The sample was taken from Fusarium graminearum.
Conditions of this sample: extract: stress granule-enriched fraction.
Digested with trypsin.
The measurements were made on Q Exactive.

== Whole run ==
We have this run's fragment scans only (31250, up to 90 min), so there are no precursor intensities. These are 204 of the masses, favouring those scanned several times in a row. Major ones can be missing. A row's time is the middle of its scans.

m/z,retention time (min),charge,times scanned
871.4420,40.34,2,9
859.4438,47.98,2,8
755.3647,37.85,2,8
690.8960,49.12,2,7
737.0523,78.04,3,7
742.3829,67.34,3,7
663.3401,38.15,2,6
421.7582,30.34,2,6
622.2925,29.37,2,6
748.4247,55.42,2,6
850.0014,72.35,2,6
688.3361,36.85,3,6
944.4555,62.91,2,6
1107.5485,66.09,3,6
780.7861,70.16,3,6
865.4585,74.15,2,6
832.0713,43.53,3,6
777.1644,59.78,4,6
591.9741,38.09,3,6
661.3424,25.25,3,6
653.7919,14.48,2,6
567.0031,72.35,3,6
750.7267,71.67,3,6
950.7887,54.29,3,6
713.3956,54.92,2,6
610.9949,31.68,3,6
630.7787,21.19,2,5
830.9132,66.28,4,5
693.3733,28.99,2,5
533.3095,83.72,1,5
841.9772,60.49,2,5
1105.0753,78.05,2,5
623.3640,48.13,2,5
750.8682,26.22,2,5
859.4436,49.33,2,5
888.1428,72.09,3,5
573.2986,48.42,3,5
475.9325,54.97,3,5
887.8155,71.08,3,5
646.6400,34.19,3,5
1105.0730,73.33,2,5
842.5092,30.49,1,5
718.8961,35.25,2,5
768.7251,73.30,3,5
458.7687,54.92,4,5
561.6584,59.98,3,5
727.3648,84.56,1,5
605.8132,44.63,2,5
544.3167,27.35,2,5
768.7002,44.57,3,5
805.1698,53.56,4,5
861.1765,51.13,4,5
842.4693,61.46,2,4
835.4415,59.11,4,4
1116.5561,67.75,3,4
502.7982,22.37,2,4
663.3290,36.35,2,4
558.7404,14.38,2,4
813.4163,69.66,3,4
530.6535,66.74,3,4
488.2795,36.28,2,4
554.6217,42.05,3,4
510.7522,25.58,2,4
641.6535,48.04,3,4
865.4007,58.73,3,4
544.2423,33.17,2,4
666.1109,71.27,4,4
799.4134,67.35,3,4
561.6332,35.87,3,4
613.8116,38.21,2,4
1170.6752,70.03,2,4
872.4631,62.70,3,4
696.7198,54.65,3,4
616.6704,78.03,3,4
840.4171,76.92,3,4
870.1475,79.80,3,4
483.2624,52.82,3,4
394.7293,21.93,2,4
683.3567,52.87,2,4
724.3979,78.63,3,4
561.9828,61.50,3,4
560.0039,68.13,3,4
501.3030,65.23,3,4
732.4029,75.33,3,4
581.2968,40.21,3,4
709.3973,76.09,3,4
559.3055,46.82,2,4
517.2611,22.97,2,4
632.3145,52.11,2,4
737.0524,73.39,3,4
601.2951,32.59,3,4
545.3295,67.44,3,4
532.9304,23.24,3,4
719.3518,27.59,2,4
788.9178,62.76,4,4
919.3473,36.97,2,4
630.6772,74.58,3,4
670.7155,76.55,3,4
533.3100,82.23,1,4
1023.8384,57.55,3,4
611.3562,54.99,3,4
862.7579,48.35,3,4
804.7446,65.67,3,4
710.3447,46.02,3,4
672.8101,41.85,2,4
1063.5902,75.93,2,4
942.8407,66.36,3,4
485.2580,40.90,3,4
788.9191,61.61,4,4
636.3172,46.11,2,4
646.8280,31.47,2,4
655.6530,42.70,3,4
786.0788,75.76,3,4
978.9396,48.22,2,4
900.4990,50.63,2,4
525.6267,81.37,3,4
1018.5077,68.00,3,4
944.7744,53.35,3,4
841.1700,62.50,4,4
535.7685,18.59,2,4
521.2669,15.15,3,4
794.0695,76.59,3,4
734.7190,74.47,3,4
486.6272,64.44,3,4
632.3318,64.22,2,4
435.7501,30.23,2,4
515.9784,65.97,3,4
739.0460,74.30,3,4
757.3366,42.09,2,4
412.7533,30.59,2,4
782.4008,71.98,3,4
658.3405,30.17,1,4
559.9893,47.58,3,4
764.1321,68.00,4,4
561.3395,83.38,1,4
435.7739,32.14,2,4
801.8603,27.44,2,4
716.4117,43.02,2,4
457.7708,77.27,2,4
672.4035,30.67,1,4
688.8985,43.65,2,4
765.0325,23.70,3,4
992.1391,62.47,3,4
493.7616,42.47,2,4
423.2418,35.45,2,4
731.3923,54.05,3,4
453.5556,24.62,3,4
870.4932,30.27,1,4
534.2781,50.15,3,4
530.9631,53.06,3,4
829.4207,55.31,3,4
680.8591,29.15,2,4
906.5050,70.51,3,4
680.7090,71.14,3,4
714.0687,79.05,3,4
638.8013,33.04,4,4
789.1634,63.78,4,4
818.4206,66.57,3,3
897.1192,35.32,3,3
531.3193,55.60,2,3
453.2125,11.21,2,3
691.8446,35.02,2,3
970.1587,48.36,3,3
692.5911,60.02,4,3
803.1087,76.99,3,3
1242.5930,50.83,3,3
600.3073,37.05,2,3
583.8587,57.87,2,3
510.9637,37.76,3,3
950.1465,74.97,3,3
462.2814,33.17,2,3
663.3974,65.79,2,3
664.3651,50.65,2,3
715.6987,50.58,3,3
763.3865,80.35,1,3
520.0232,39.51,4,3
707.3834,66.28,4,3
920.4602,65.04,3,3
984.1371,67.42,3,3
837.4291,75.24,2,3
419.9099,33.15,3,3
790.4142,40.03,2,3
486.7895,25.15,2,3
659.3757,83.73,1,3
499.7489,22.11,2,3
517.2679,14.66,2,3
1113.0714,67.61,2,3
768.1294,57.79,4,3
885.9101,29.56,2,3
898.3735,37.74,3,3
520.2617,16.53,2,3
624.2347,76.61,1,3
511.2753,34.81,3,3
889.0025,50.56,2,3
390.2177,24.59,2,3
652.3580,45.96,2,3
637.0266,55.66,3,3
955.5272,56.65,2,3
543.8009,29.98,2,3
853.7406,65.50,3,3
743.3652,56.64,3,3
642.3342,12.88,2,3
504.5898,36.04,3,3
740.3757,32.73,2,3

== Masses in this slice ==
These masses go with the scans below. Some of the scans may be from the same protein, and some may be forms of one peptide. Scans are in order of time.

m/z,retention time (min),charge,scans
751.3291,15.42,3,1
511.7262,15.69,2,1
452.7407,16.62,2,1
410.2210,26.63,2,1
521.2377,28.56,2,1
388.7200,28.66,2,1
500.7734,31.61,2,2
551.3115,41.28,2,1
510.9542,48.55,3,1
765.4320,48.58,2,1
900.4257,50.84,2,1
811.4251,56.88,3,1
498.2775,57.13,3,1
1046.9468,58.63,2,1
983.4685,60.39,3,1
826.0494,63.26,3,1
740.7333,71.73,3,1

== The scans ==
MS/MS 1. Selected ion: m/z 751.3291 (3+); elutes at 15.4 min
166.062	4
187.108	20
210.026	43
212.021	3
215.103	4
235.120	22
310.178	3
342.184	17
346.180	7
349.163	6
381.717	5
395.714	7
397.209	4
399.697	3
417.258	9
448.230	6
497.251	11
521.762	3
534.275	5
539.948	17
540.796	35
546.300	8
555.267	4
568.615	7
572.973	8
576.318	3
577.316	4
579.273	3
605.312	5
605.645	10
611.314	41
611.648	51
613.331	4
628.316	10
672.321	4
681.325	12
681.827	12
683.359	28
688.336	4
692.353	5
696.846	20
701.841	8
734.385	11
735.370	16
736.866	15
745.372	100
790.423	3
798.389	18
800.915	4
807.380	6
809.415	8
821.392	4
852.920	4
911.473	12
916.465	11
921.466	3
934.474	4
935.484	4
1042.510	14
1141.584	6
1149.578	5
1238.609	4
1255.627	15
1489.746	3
Fragment ions: none
Candidates, best first: none found

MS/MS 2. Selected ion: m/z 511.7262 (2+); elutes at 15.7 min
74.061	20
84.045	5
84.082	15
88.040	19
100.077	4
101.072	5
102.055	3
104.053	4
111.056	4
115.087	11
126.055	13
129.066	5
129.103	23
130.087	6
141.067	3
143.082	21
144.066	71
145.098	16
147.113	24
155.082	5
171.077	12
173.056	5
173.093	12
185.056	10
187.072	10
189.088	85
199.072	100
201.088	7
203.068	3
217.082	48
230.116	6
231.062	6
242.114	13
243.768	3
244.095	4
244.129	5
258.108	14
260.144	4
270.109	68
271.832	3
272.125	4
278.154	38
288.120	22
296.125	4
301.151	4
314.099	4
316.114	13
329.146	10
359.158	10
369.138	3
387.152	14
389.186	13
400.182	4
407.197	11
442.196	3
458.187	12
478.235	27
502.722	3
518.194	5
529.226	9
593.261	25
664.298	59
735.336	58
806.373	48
Fragment ions: 147.113: y1 +K | 278.154: y2 +M | 407.197: y3 +E | 478.235: y4 +A | 593.261: y5 +D | 664.298: y6 +A | 735.336: y7 +A | 806.373: y8 +A | 217.082: b2 +DT | 288.120: b3 +A | 359.158: b4 +A | 129.103: y1-18 | 130.087: y1-17 | 260.144: y2-18 | 389.186: y3-18 | 199.072: b2-18 | 270.109: b3-18 | 88.040: a1 | 189.088: a2 | 502.722: precursor-18^2 | 115.087: internal-AA-28 | 143.082: internal-AA | 145.098: internal-TA-28 | 155.082: internal-TA-18 | 173.093: internal-TA | 187.072: internal-AD | 201.088: internal-AE | 244.129: internal-TAA | 258.108: internal-AAD | 316.114: internal-DAE | 329.146: internal-AAAD | 387.152: internal-ADAE | 74.061: Imm-T | 84.045: Imm-E-18 | 84.082: Imm-K-17 | 102.055: Imm-E | 104.053: Imm-M
Candidates, best first: {"DTAAADAEMK": "very high, 99%"}

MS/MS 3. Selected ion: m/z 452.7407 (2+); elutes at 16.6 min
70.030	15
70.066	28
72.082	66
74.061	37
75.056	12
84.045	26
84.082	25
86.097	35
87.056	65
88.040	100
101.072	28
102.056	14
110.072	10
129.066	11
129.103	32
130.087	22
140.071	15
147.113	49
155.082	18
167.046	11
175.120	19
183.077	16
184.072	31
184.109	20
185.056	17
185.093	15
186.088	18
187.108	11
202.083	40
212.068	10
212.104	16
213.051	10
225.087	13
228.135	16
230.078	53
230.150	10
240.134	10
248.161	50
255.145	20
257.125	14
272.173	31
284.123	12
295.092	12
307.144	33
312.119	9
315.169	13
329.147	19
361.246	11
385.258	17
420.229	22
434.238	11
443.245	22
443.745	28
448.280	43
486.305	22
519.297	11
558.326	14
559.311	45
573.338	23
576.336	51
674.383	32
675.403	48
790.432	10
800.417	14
Fragment ions: 147.113: y1 +K | 248.161: y2 +T | 361.246: y3 +I | 448.280: y4 +S | 576.336: y5 +Q | 675.403: y6 +V | 790.432: y7 +D | 230.078: b2 +ND | 329.147: b3 +V | 129.103: y1-18 | 130.087: y1-17 | 230.150: y2-18 | 558.326: y5-18 | 559.311: y5-17 | 212.068: b2-18 | 213.051: b2-17 | 312.119: b3-17 | 87.056: a1 | 202.083: a2 | 228.135: internal-VQ | 315.169: internal-VQS | 72.082: Imm-V | 74.061: Imm-T | 84.045: Imm-Q-17 | 84.082: Imm-K-17 | 86.097: Imm-L/I | 88.040: Imm-D | 101.072: Imm-Q
Candidates, best first: {"NDVQSITK": "very high, 99%"}

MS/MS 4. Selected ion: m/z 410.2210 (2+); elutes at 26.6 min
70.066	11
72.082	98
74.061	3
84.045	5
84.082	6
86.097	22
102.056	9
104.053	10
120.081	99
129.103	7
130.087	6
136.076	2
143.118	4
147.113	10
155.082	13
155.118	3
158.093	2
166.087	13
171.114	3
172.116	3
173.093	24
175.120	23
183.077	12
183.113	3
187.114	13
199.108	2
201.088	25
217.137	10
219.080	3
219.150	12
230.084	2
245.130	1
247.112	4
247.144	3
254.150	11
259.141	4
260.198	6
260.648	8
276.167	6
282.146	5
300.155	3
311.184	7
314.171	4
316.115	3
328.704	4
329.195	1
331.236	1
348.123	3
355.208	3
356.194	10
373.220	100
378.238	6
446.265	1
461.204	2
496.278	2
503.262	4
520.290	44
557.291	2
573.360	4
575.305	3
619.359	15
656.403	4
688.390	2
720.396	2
Fragment ions: 175.120: y1 +R | 276.167: y2 +T | 373.220: y3 +P | 520.290: y4 +F | 260.648: y4^2 | 619.359: y5 +V | 201.088: b2 +EA | 300.155: b3 +V | 158.093: y1-17 | 259.141: y2-17 | 355.208: y3-18 | 356.194: y3-17 | 503.262: y4-17 | 183.077: b2-18 | 282.146: b3-18 | 102.056: a1 | 173.093: a2 | 143.118: internal-AV-28 | 171.114: internal-AV | 199.108: internal-PT | 219.150: internal-VF-28 | 245.130: internal-FP | 247.144: internal-VF | 70.066: Imm-P | 72.082: Imm-V | 74.061: Imm-T | 84.045: Imm-E-18 | 120.081: Imm-F
Candidates, best first: {"EAVFPTR": "very high, 99%"}

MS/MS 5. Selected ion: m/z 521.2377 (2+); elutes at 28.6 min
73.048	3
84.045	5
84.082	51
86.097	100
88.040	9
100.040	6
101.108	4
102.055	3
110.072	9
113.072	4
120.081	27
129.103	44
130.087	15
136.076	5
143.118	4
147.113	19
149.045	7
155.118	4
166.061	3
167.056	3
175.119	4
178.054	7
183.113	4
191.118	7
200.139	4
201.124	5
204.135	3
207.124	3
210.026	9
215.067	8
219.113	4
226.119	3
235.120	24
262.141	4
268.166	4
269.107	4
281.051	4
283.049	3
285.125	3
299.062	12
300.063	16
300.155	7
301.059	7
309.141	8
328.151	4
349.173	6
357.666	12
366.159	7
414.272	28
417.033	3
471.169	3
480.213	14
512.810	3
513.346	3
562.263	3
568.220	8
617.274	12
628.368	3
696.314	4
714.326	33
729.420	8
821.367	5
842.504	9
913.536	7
Fragment ions: 147.113: y1 +K | 262.141: y2 +D | 349.173: y3 +S | 480.213: y4 +M | 617.274: y5 +H | 309.141: y5^2 | 714.326: y6 +P | 357.666: y6^2 | 100.040: b1 +(ac)-G | 215.067: b2 +D | 328.151: b3 +L | 562.263: b5 +PH | 129.103: y1-18 | 130.087: y1-17 | 696.314: y6-18 | 300.155: a3 | 207.124: internal-PH-28 | 235.120: internal-PH | 269.107: internal-HM | 366.159: internal-PHM | 471.169: internal-HMSD | 568.220: internal-PHMSD | 84.082: Imm-K-17 | 86.097: Imm-L/I | 88.040: Imm-D | 101.108: Imm-K | 110.072: Imm-H
Candidates, best first: {"(ac)-GDLPHMSDK": "very high, 99%"}

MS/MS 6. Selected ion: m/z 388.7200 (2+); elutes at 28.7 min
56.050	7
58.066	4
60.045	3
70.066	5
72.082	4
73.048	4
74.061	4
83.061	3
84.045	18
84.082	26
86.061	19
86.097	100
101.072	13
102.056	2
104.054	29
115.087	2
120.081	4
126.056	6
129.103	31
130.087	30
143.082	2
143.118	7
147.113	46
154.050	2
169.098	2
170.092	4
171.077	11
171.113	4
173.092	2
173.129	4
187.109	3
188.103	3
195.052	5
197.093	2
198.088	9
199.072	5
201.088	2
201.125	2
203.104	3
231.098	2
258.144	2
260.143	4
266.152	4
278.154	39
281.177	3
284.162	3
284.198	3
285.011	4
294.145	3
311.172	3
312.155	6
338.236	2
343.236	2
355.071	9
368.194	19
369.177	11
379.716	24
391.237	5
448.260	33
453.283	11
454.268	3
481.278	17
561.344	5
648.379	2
Fragment ions: 147.113: y1 +K | 278.154: y2 +M | 391.237: y3 +I | 448.260: y4 +G | 561.344: y5 +L | 281.177: y5^2 | 648.379: y6 +S | 129.103: y1-18 | 130.087: y1-17 | 260.143: y2-18 | 198.088: b2-18 | 199.072: b2-17 | 311.172: b3-18 | 312.155: b3-17 | 368.194: b4-18 | 369.177: b4-17 | 481.278: b5-18 | 101.072: a1 | 188.103: a2 | 379.716: precursor-18^2 | 143.118: internal-LG-28 | 171.113: internal-LG | 173.129: internal-SL-28 | 201.125: internal-SL | 258.144: internal-SLG | 284.198: internal-LGI | 60.045: Imm-S | 84.045: Imm-Q-17 | 84.082: Imm-K-17 | 86.097: Imm-L/I | 104.054: Imm-M
Candidates, best first: {"QSLGIMK": "very high, 99%"}

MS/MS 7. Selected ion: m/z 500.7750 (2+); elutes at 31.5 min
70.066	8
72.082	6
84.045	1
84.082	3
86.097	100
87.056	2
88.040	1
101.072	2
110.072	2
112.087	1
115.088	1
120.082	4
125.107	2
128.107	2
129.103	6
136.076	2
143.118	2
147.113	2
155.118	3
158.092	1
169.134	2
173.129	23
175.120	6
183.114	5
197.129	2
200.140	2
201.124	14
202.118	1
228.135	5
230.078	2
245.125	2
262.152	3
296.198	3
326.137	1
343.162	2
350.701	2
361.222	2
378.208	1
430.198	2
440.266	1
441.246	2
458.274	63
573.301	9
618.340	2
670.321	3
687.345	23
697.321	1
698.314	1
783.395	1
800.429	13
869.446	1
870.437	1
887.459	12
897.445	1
Fragment ions: 175.120: y1 +R | 262.152: y2 +S | 361.222: y3 +V | 458.274: y4 +P | 573.301: y5 +D | 687.345: y6 +N | 800.429: y7 +I | 887.459: y8 +S | 201.124: b2 +LS | 158.092: y1-17 | 245.125: y2-17 | 440.266: y4-18 | 441.246: y4-17 | 670.321: y6-17 | 783.395: y7-17 | 869.446: y8-18 | 870.437: y8-17 | 183.114: b2-18 | 296.198: b3-18 | 173.129: a2 | 169.134: internal-PV-28 | 197.129: internal-PV | 200.140: internal-IN-28 | 228.135: internal-IN | 230.078: internal-ND | 343.162: internal-IND | 430.198: internal-SIND | 70.066: Imm-P | 72.082: Imm-V | 86.097: Imm-L/I | 87.056: Imm-N | 88.040: Imm-D | 112.087: Imm-R-17
Candidates, best first: {"LSINDPVSR": "very high, 99%"}

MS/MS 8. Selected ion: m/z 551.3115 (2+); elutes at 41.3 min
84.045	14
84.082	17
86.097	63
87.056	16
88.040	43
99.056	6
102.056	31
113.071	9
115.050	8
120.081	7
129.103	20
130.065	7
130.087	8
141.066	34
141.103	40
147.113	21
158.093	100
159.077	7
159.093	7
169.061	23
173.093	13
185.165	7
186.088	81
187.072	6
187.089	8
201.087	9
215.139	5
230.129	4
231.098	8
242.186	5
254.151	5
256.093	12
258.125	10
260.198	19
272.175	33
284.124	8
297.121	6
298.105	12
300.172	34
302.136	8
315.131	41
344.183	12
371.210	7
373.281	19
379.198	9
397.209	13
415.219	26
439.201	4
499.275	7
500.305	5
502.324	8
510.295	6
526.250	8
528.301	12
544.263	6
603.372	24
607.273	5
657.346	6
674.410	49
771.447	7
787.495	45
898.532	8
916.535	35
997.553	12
Fragment ions: 147.113: y1 +K | 260.198: y2 +L | 373.281: y3 +I | 502.324: y4 +E | 603.372: y5 +T | 674.410: y6 +A | 787.495: y7 +L | 916.535: y8 +E | 186.088: b2 +NA | 315.131: b3 +E | 129.103: y1-18 | 130.087: y1-17 | 242.186: y2-18 | 898.532: y8-18 | 169.061: b2-17 | 297.121: b3-18 | 298.105: b3-17 | 87.056: a1 | 158.093: a2 | 173.093: internal-AT | 201.087: internal-AE | 231.098: internal-TE | 284.124: internal-ATE-18 | 302.136: internal-ATE | 344.183: internal-TEI | 415.219: internal-ELAT | 84.045: Imm-E-18 | 84.082: Imm-K-17 | 86.097: Imm-L/I | 102.056: Imm-E | 187.089: b2 iso1
Candidates, best first: {"NAELATEILK": "very high, 99%"}

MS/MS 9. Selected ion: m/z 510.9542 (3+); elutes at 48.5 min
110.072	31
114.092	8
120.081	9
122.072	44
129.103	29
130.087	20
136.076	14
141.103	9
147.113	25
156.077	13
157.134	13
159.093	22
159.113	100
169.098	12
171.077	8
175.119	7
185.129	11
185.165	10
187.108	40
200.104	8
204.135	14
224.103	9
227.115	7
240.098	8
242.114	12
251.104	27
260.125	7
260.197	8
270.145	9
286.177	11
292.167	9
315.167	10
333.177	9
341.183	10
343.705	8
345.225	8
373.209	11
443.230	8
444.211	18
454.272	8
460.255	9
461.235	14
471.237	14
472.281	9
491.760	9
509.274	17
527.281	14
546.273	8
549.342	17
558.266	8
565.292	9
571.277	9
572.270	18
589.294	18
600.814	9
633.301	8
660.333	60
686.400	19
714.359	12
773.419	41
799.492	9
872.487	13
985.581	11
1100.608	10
Fragment ions: 147.113: y1 +K | 204.135: y2 +G | 333.177: y3 +E | 461.235: y4 +Q | 589.294: y5 +Q | 660.333: y6 +A | 773.419: y7 +I | 872.487: y8 +V | 187.108: b2 +SV | 286.177: b3 +V | 373.209: b4 +S | 129.103: y1-18 | 130.087: y1-17 | 315.167: y3-18 | 443.230: y4-18 | 444.211: y4-17 | 572.270: y5-17 | 169.098: b2-18 | 527.281: b6-18 | 159.113: a2 | 157.134: internal-AL-28 | 185.129: internal-AL | 200.104: internal-AQ | 242.114: internal-STA-18 | 260.125: internal-STA
Candidates, best first: {"SVVSTALVIAQQEGK as its M+1 isotope": "high, 90%"}

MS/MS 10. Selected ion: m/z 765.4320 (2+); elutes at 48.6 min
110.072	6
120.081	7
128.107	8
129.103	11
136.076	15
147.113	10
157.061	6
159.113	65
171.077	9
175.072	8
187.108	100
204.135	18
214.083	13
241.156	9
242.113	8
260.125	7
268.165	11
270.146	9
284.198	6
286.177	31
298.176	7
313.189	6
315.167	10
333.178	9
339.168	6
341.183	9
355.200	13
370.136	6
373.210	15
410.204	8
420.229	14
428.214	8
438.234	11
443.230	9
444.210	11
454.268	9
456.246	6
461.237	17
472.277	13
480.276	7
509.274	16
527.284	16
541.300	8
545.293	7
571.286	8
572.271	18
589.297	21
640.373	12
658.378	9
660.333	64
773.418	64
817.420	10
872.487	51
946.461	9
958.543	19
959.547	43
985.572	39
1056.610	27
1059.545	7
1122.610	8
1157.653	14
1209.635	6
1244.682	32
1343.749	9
Fragment ions: 147.113: y1 +K | 204.135: y2 +G | 333.178: y3 +E | 461.237: y4 +Q | 589.297: y5 +Q | 660.333: y6 +A | 773.418: y7 +I | 872.487: y8 +V | 985.572: y9 +L | 1056.610: y10 +A | 1157.653: y11 +T | 1244.682: y12 +S | 1343.749: y13 +V | 187.108: b2 +SV | 286.177: b3 +V | 373.210: b4 +S | 545.293: b6 +TA | 658.378: b7 +L | 129.103: y1-18 | 315.167: y3-18 | 443.230: y4-18 | 444.210: y4-17 | 571.286: y5-18 | 572.271: y5-17 | 268.165: b3-18 | 355.200: b4-18 | 456.246: b5-18 | 527.284: b6-18 | 640.373: b7-18 | 159.113: a2 | 242.113: internal-STA-18 | 260.125: internal-STA | 284.198: internal-ALV | 313.189: internal-IAQ
Candidates, best first: {"SVVSTALVIAQQEGK": "very high, 99%"}

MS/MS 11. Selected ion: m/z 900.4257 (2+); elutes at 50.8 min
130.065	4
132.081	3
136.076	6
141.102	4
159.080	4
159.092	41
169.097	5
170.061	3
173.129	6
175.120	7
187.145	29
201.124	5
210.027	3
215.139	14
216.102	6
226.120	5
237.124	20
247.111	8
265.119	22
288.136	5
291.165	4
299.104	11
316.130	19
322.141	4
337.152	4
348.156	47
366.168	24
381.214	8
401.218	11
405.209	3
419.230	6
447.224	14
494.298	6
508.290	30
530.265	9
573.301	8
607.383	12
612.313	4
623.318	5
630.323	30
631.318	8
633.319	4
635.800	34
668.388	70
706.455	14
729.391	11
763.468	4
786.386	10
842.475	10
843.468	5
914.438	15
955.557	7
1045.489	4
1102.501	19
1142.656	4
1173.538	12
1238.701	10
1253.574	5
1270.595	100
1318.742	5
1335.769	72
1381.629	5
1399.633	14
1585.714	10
Fragment ions: 175.120: y1 +R | 508.290: y4 +GYI | 623.318: y5 +D | 786.386: y6 +Y | 914.438: y7 +Q | 1045.489: y8 +M | 1102.501: y9 +G | 1173.538: y10 +A | 1270.595: y11 +P | 635.800: y11^2 | 1399.633: y12 +E | 1585.714: y13 +W | 215.139: b2 +TI | 401.218: b3 +W | 530.265: b4 +E | 1253.574: y11-17 | 1381.629: y12-18 | 187.145: a2 | 141.102: internal-PA-28 | 169.097: internal-PA | 226.120: internal-PAG | 288.136: internal-WE-28 | 316.130: internal-WE | 136.076: Imm-Y | 159.092: Imm-W
Candidates, best first: {"TIWEPAGMQYDGYIR": "very high, 99%"}
Another precursor seems to contribute: TYTVPPSVLLVGPANSGK (2+), giving 265.119: b2 | 291.165: y3 | 366.168: b3 | 405.209: y4 | 573.301: y6 | 630.323: y7 | 729.391: y8 | 842.475: y9 | 955.557: y10 | 1335.769: y14

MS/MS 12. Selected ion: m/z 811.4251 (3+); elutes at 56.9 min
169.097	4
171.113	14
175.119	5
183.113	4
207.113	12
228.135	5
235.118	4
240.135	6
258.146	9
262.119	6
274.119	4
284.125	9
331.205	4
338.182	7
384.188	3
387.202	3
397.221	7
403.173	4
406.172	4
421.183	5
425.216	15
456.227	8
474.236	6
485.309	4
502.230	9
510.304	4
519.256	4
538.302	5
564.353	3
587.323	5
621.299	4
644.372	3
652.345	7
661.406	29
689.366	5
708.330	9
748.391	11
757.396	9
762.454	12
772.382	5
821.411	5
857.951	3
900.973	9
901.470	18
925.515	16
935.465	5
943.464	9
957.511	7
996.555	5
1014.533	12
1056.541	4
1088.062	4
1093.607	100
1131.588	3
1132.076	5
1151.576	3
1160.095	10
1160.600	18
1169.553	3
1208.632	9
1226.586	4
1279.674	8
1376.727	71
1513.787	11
Fragment ions: 175.119: y1 +R | 338.182: y2 +Y | 564.353: y4 +LL | 661.406: y5 +P | 331.205: y5^2 | 762.454: y6 +T | 925.515: y7 +Y | 996.555: y8 +A | 1093.607: y9 +P | 1208.632: y10 +D | 1279.674: y11 +A | 1376.727: y12 +P | 1513.787: y13 +H | 757.396: y13^2 | 900.973: y16^2 +SSI | 957.511: y17^2 +L | 1014.533: y18^2 +N | 1088.062: y19^2 +F | 1131.588: y20^2 +S | 1160.095: y21^2 +G | 171.113: b2 +IG | 258.146: b3 +S | 519.256: b5 +FN | 1056.541: b10 | 644.372: y5-17 | 538.302: y9-18^2 | 748.391: y13-18^2 | 1151.576: y21-17^2 | 240.135: b3-18 | 387.202: b4-18 | 502.230: b5-17 | 901.470: b9-18 | 169.097: internal-PA | 228.135: internal-NL | 235.118: internal-HP | 262.119: internal-FN | 284.125: internal-PAD | 406.172: internal-GSFN | 421.183: internal-HPAD | 425.216: internal-SSIH | 1160.600: y21^2 iso1
Candidates, best first: {"IGSFNLSSIHPADPAYTPLLYR": "very high, 99%"}

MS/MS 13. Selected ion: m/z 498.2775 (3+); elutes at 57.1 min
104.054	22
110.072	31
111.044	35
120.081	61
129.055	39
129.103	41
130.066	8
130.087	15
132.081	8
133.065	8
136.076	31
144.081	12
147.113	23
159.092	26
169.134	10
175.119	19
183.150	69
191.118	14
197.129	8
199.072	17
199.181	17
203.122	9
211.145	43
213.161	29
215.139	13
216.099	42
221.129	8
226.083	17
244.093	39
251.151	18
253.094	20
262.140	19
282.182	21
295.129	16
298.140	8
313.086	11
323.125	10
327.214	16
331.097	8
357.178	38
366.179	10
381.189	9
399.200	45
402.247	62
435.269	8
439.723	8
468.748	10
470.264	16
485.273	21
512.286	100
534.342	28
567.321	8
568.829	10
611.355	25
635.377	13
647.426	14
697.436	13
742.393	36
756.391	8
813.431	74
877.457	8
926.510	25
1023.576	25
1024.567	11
Fragment ions: 147.113: y1 +K | 262.140: y2 +D | 399.200: y3 +H | 512.286: y4 +L | 611.355: y5 +V | 742.393: y6 +M | 813.431: y7 +A | 926.510: y8 +L | 1023.576: y9 +P | 568.829: y10^2 +L | 244.093: b2 +NE | 357.178: b3 +I | 470.264: b4 +L | 567.321: b5 +P | 129.103: y1-18 | 130.087: y1-17 | 381.189: y3-18 | 226.083: b2-18 | 216.099: a2 | 183.150: internal-LP-28 | 211.145: internal-LP | 213.161: internal-VL | 251.151: internal-LH | 253.094: internal-HD | 282.182: internal-PLA | 366.179: internal-LHD | 104.054: Imm-M | 110.072: Imm-H
Candidates, best first: {"NEILPLAMVLHDK": "very high, 99%"}

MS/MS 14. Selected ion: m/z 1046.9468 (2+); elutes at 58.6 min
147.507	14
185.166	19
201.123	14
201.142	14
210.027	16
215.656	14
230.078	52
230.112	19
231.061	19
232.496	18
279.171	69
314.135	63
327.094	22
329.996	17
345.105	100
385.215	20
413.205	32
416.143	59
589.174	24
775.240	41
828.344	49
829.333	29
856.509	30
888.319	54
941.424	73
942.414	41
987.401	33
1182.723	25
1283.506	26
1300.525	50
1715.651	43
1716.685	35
Fragment ions: 279.171: y2 +IF | 230.078: b2 +ND | 345.105: b3 +D | 416.143: b4 +A | 828.344: b8 | 941.424: b9 +L | 1715.651: b16 | 327.094: b3-18 | 231.061: internal-DD | 314.135: internal-PTD | 413.205: internal-PTDV
Candidates, best first: {"NDDAPTDVLGENDDEDVIF": "high, 90%"}

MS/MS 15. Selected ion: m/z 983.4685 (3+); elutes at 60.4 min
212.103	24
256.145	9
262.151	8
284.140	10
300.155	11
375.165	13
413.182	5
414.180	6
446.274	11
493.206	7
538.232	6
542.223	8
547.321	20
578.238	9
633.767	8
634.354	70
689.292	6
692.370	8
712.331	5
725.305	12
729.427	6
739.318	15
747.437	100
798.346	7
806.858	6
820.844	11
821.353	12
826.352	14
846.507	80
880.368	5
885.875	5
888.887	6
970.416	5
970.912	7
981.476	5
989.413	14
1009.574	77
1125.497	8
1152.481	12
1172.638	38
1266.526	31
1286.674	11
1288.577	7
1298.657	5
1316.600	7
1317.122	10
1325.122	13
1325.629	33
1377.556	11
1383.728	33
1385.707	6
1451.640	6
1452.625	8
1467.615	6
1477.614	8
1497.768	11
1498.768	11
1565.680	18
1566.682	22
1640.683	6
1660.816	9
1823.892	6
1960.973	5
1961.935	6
Fragment ions: 262.151: y2 +SR | 446.274: y4 +AI | 547.321: y5 +T | 634.354: y6 +S | 747.437: y7 +L | 846.507: y8 +V | 1009.574: y9 +Y | 1172.638: y10 +Y | 1286.674: y11 +N | 1383.728: y12 +P | 692.370: y12^2 | 1497.768: y13 +N | 1660.816: y14 +Y | 1823.892: y15 +Y | 1960.973: y16 +H | 1325.122: y21^2 | 300.155: b3 +VAE | 712.331: b6 +PWE | 1125.497: b9 +EFH | 1288.577: b10 +Y | 1451.640: b11 +Y | 1565.680: b12 +N | 888.887: b14^2 +PN | 970.416: b15^2 +Y | 729.427: y7-18 | 1316.600: y21-17^2 | 880.368: b14-17^2 | 212.103: internal-NP | 256.145: internal-PW-28 | 284.140: internal-PW | 375.165: internal-YNP | 413.182: internal-EPW | 414.180: internal-EFH | 538.232: internal-YYNP | 542.223: internal-EPWE | 578.238: internal-HYYN | 689.292: internal-PWEEF | 826.352: internal-PWEEFH | 970.912: b15^2 iso1 | 1325.629: y21^2 iso1 | 1498.768: y13 iso1 | 1566.682: b12 iso1
Candidates, best first: {"VAEPWEEFHYYNPNYYVLSTAISR": "very high, 99%"}

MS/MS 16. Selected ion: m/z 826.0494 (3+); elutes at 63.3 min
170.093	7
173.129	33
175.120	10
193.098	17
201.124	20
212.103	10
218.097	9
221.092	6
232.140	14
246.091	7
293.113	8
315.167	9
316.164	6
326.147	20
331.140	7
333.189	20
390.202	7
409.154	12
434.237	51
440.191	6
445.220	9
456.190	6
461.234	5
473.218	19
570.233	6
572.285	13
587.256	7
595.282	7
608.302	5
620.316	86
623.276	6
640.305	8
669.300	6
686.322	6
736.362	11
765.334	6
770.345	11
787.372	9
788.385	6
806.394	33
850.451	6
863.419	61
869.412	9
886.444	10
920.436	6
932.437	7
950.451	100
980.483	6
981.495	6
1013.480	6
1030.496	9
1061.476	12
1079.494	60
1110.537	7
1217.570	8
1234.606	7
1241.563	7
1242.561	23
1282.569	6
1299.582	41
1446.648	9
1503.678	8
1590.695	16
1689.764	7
Fragment ions: 175.120: y1 +R | 232.140: y2 +G | 333.189: y3 +T | 434.237: y4 +T | 620.316: y5 +W | 806.394: y6 +W | 863.419: y7 +G | 950.451: y8 +S | 1079.494: y9 +E | 1242.561: y10 +Y | 1299.582: y11 +G | 1446.648: y12 +F | 1503.678: y13 +G | 1590.695: y14 +S | 1689.764: y15 +V | 201.124: b2 +SL | 315.167: b3 +N | 640.305: b6 +PNN | 787.372: b7 +F | 886.444: b8 +V | 1030.496: b10 +SG | 316.164: y3-17 | 788.385: y6-18 | 932.437: y8-18 | 1061.476: y9-18 | 623.276: b6-17 | 770.345: b7-17 | 869.412: b8-17 | 1013.480: b10-17 | 1217.570: b12-17 | 173.129: a2 | 193.098: internal-GY-28 | 212.103: internal-NP | 221.092: internal-GY | 293.113: internal-YE | 326.147: internal-NPN | 331.140: internal-SGW | 440.191: internal-NPNN | 473.218: internal-PNNF | 572.285: internal-PNNFV
Candidates, best first: {"SLNPNNFVSGFGYESGWWTTGR": "very high, 99%"}
Another precursor seems to contribute: NMYMEMLGAFAAGDK (2+), giving 246.091: b2 | 390.202: y4 | 409.154: b3 | 461.234: y5 | 608.302: y6 | 736.362: y8 | 980.483: y10

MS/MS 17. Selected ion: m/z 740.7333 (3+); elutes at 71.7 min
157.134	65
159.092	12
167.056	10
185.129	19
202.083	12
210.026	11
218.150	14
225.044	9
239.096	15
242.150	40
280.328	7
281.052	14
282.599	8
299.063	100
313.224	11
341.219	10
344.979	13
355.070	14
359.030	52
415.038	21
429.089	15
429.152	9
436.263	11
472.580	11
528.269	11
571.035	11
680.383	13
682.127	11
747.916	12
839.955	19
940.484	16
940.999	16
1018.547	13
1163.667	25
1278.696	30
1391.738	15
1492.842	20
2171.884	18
Fragment ions: none
Candidates, best first: no reliable match

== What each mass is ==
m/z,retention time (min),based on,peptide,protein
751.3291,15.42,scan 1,not assigned,-
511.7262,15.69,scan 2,DTAAADAEMK,Vacuolar ATP synthase subunit D (A0A4E9D9Q1)
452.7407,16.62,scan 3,NDVQSITK,Beta-lactamase-related domain-containing protein (A0A4E9EIL5)
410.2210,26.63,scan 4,EAVFPTR,Vacuolar ATP synthase subunit D (A0A4E9D9Q1)
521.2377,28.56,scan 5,(ac)-GDLPHMSDK,Beta-lactamase-related domain-containing protein (A0A4E9EIL5)
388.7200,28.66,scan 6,QSLGIMK,Vacuolar ATP synthase subunit D (A0A4E9D9Q1)
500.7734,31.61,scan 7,LSINDPVSR,Beta-lactamase-related domain-containing protein (A0A4E9EIL5)
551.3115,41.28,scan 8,NAELATEILK,Beta-lactamase-related domain-containing protein (A0A4E9EIL5)
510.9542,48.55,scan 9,SVVSTALVIAQQEGK as its M+1 isotope,Beta-lactamase-related domain-containing protein (A0A4E9EIL5)
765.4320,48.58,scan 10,SVVSTALVIAQQEGK,Beta-lactamase-related domain-containing protein (A0A4E9EIL5)
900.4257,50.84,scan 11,TIWEPAGMQYDGYIR,Beta-lactamase-related domain-containing protein (A0A4E9EIL5)
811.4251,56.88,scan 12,IGSFNLSSIHPADPAYTPLLYR,Beta-lactamase-related domain-containing protein (A0A4E9EIL5)
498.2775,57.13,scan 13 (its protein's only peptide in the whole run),NEILPLAMVLHDK,Hemerythrin-like domain-containing protein (A0A4E9EDD6) (rests on one peptide)
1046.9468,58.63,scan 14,NDDAPTDVLGENDDEDVIF,Vacuolar ATP synthase subunit D (A0A4E9D9Q1)
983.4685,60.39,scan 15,VAEPWEEFHYYNPNYYVLSTAISR,Beta-lactamase-related domain-containing protein (A0A4E9EIL5)
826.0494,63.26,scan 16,SLNPNNFVSGFGYESGWWTTGR,Beta-lactamase-related domain-containing protein (A0A4E9EIL5)
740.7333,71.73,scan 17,not assigned,-

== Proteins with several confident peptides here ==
- Scans 2, 4, 6 and 14: 4 peptides of Vacuolar ATP synthase subunit D (FUG_LOCUS72767, A0A4E9D9Q1, Gibberella zeae). These scans cover residues 8-21, 160-169 and 187-205 of its 205 residues.
- Scans 3, 5, 7, 8, 9, 10, 11, 12, 15 and 16: 9 peptides of Beta-lactamase-related domain-containing protein (FUG_LOCUS477701, A0A4E9EIL5, Gibberella zeae). These scans cover residues 2-32, 109-140, 205-228, 241-255, 314-335 and 386-395 of its 400 residues.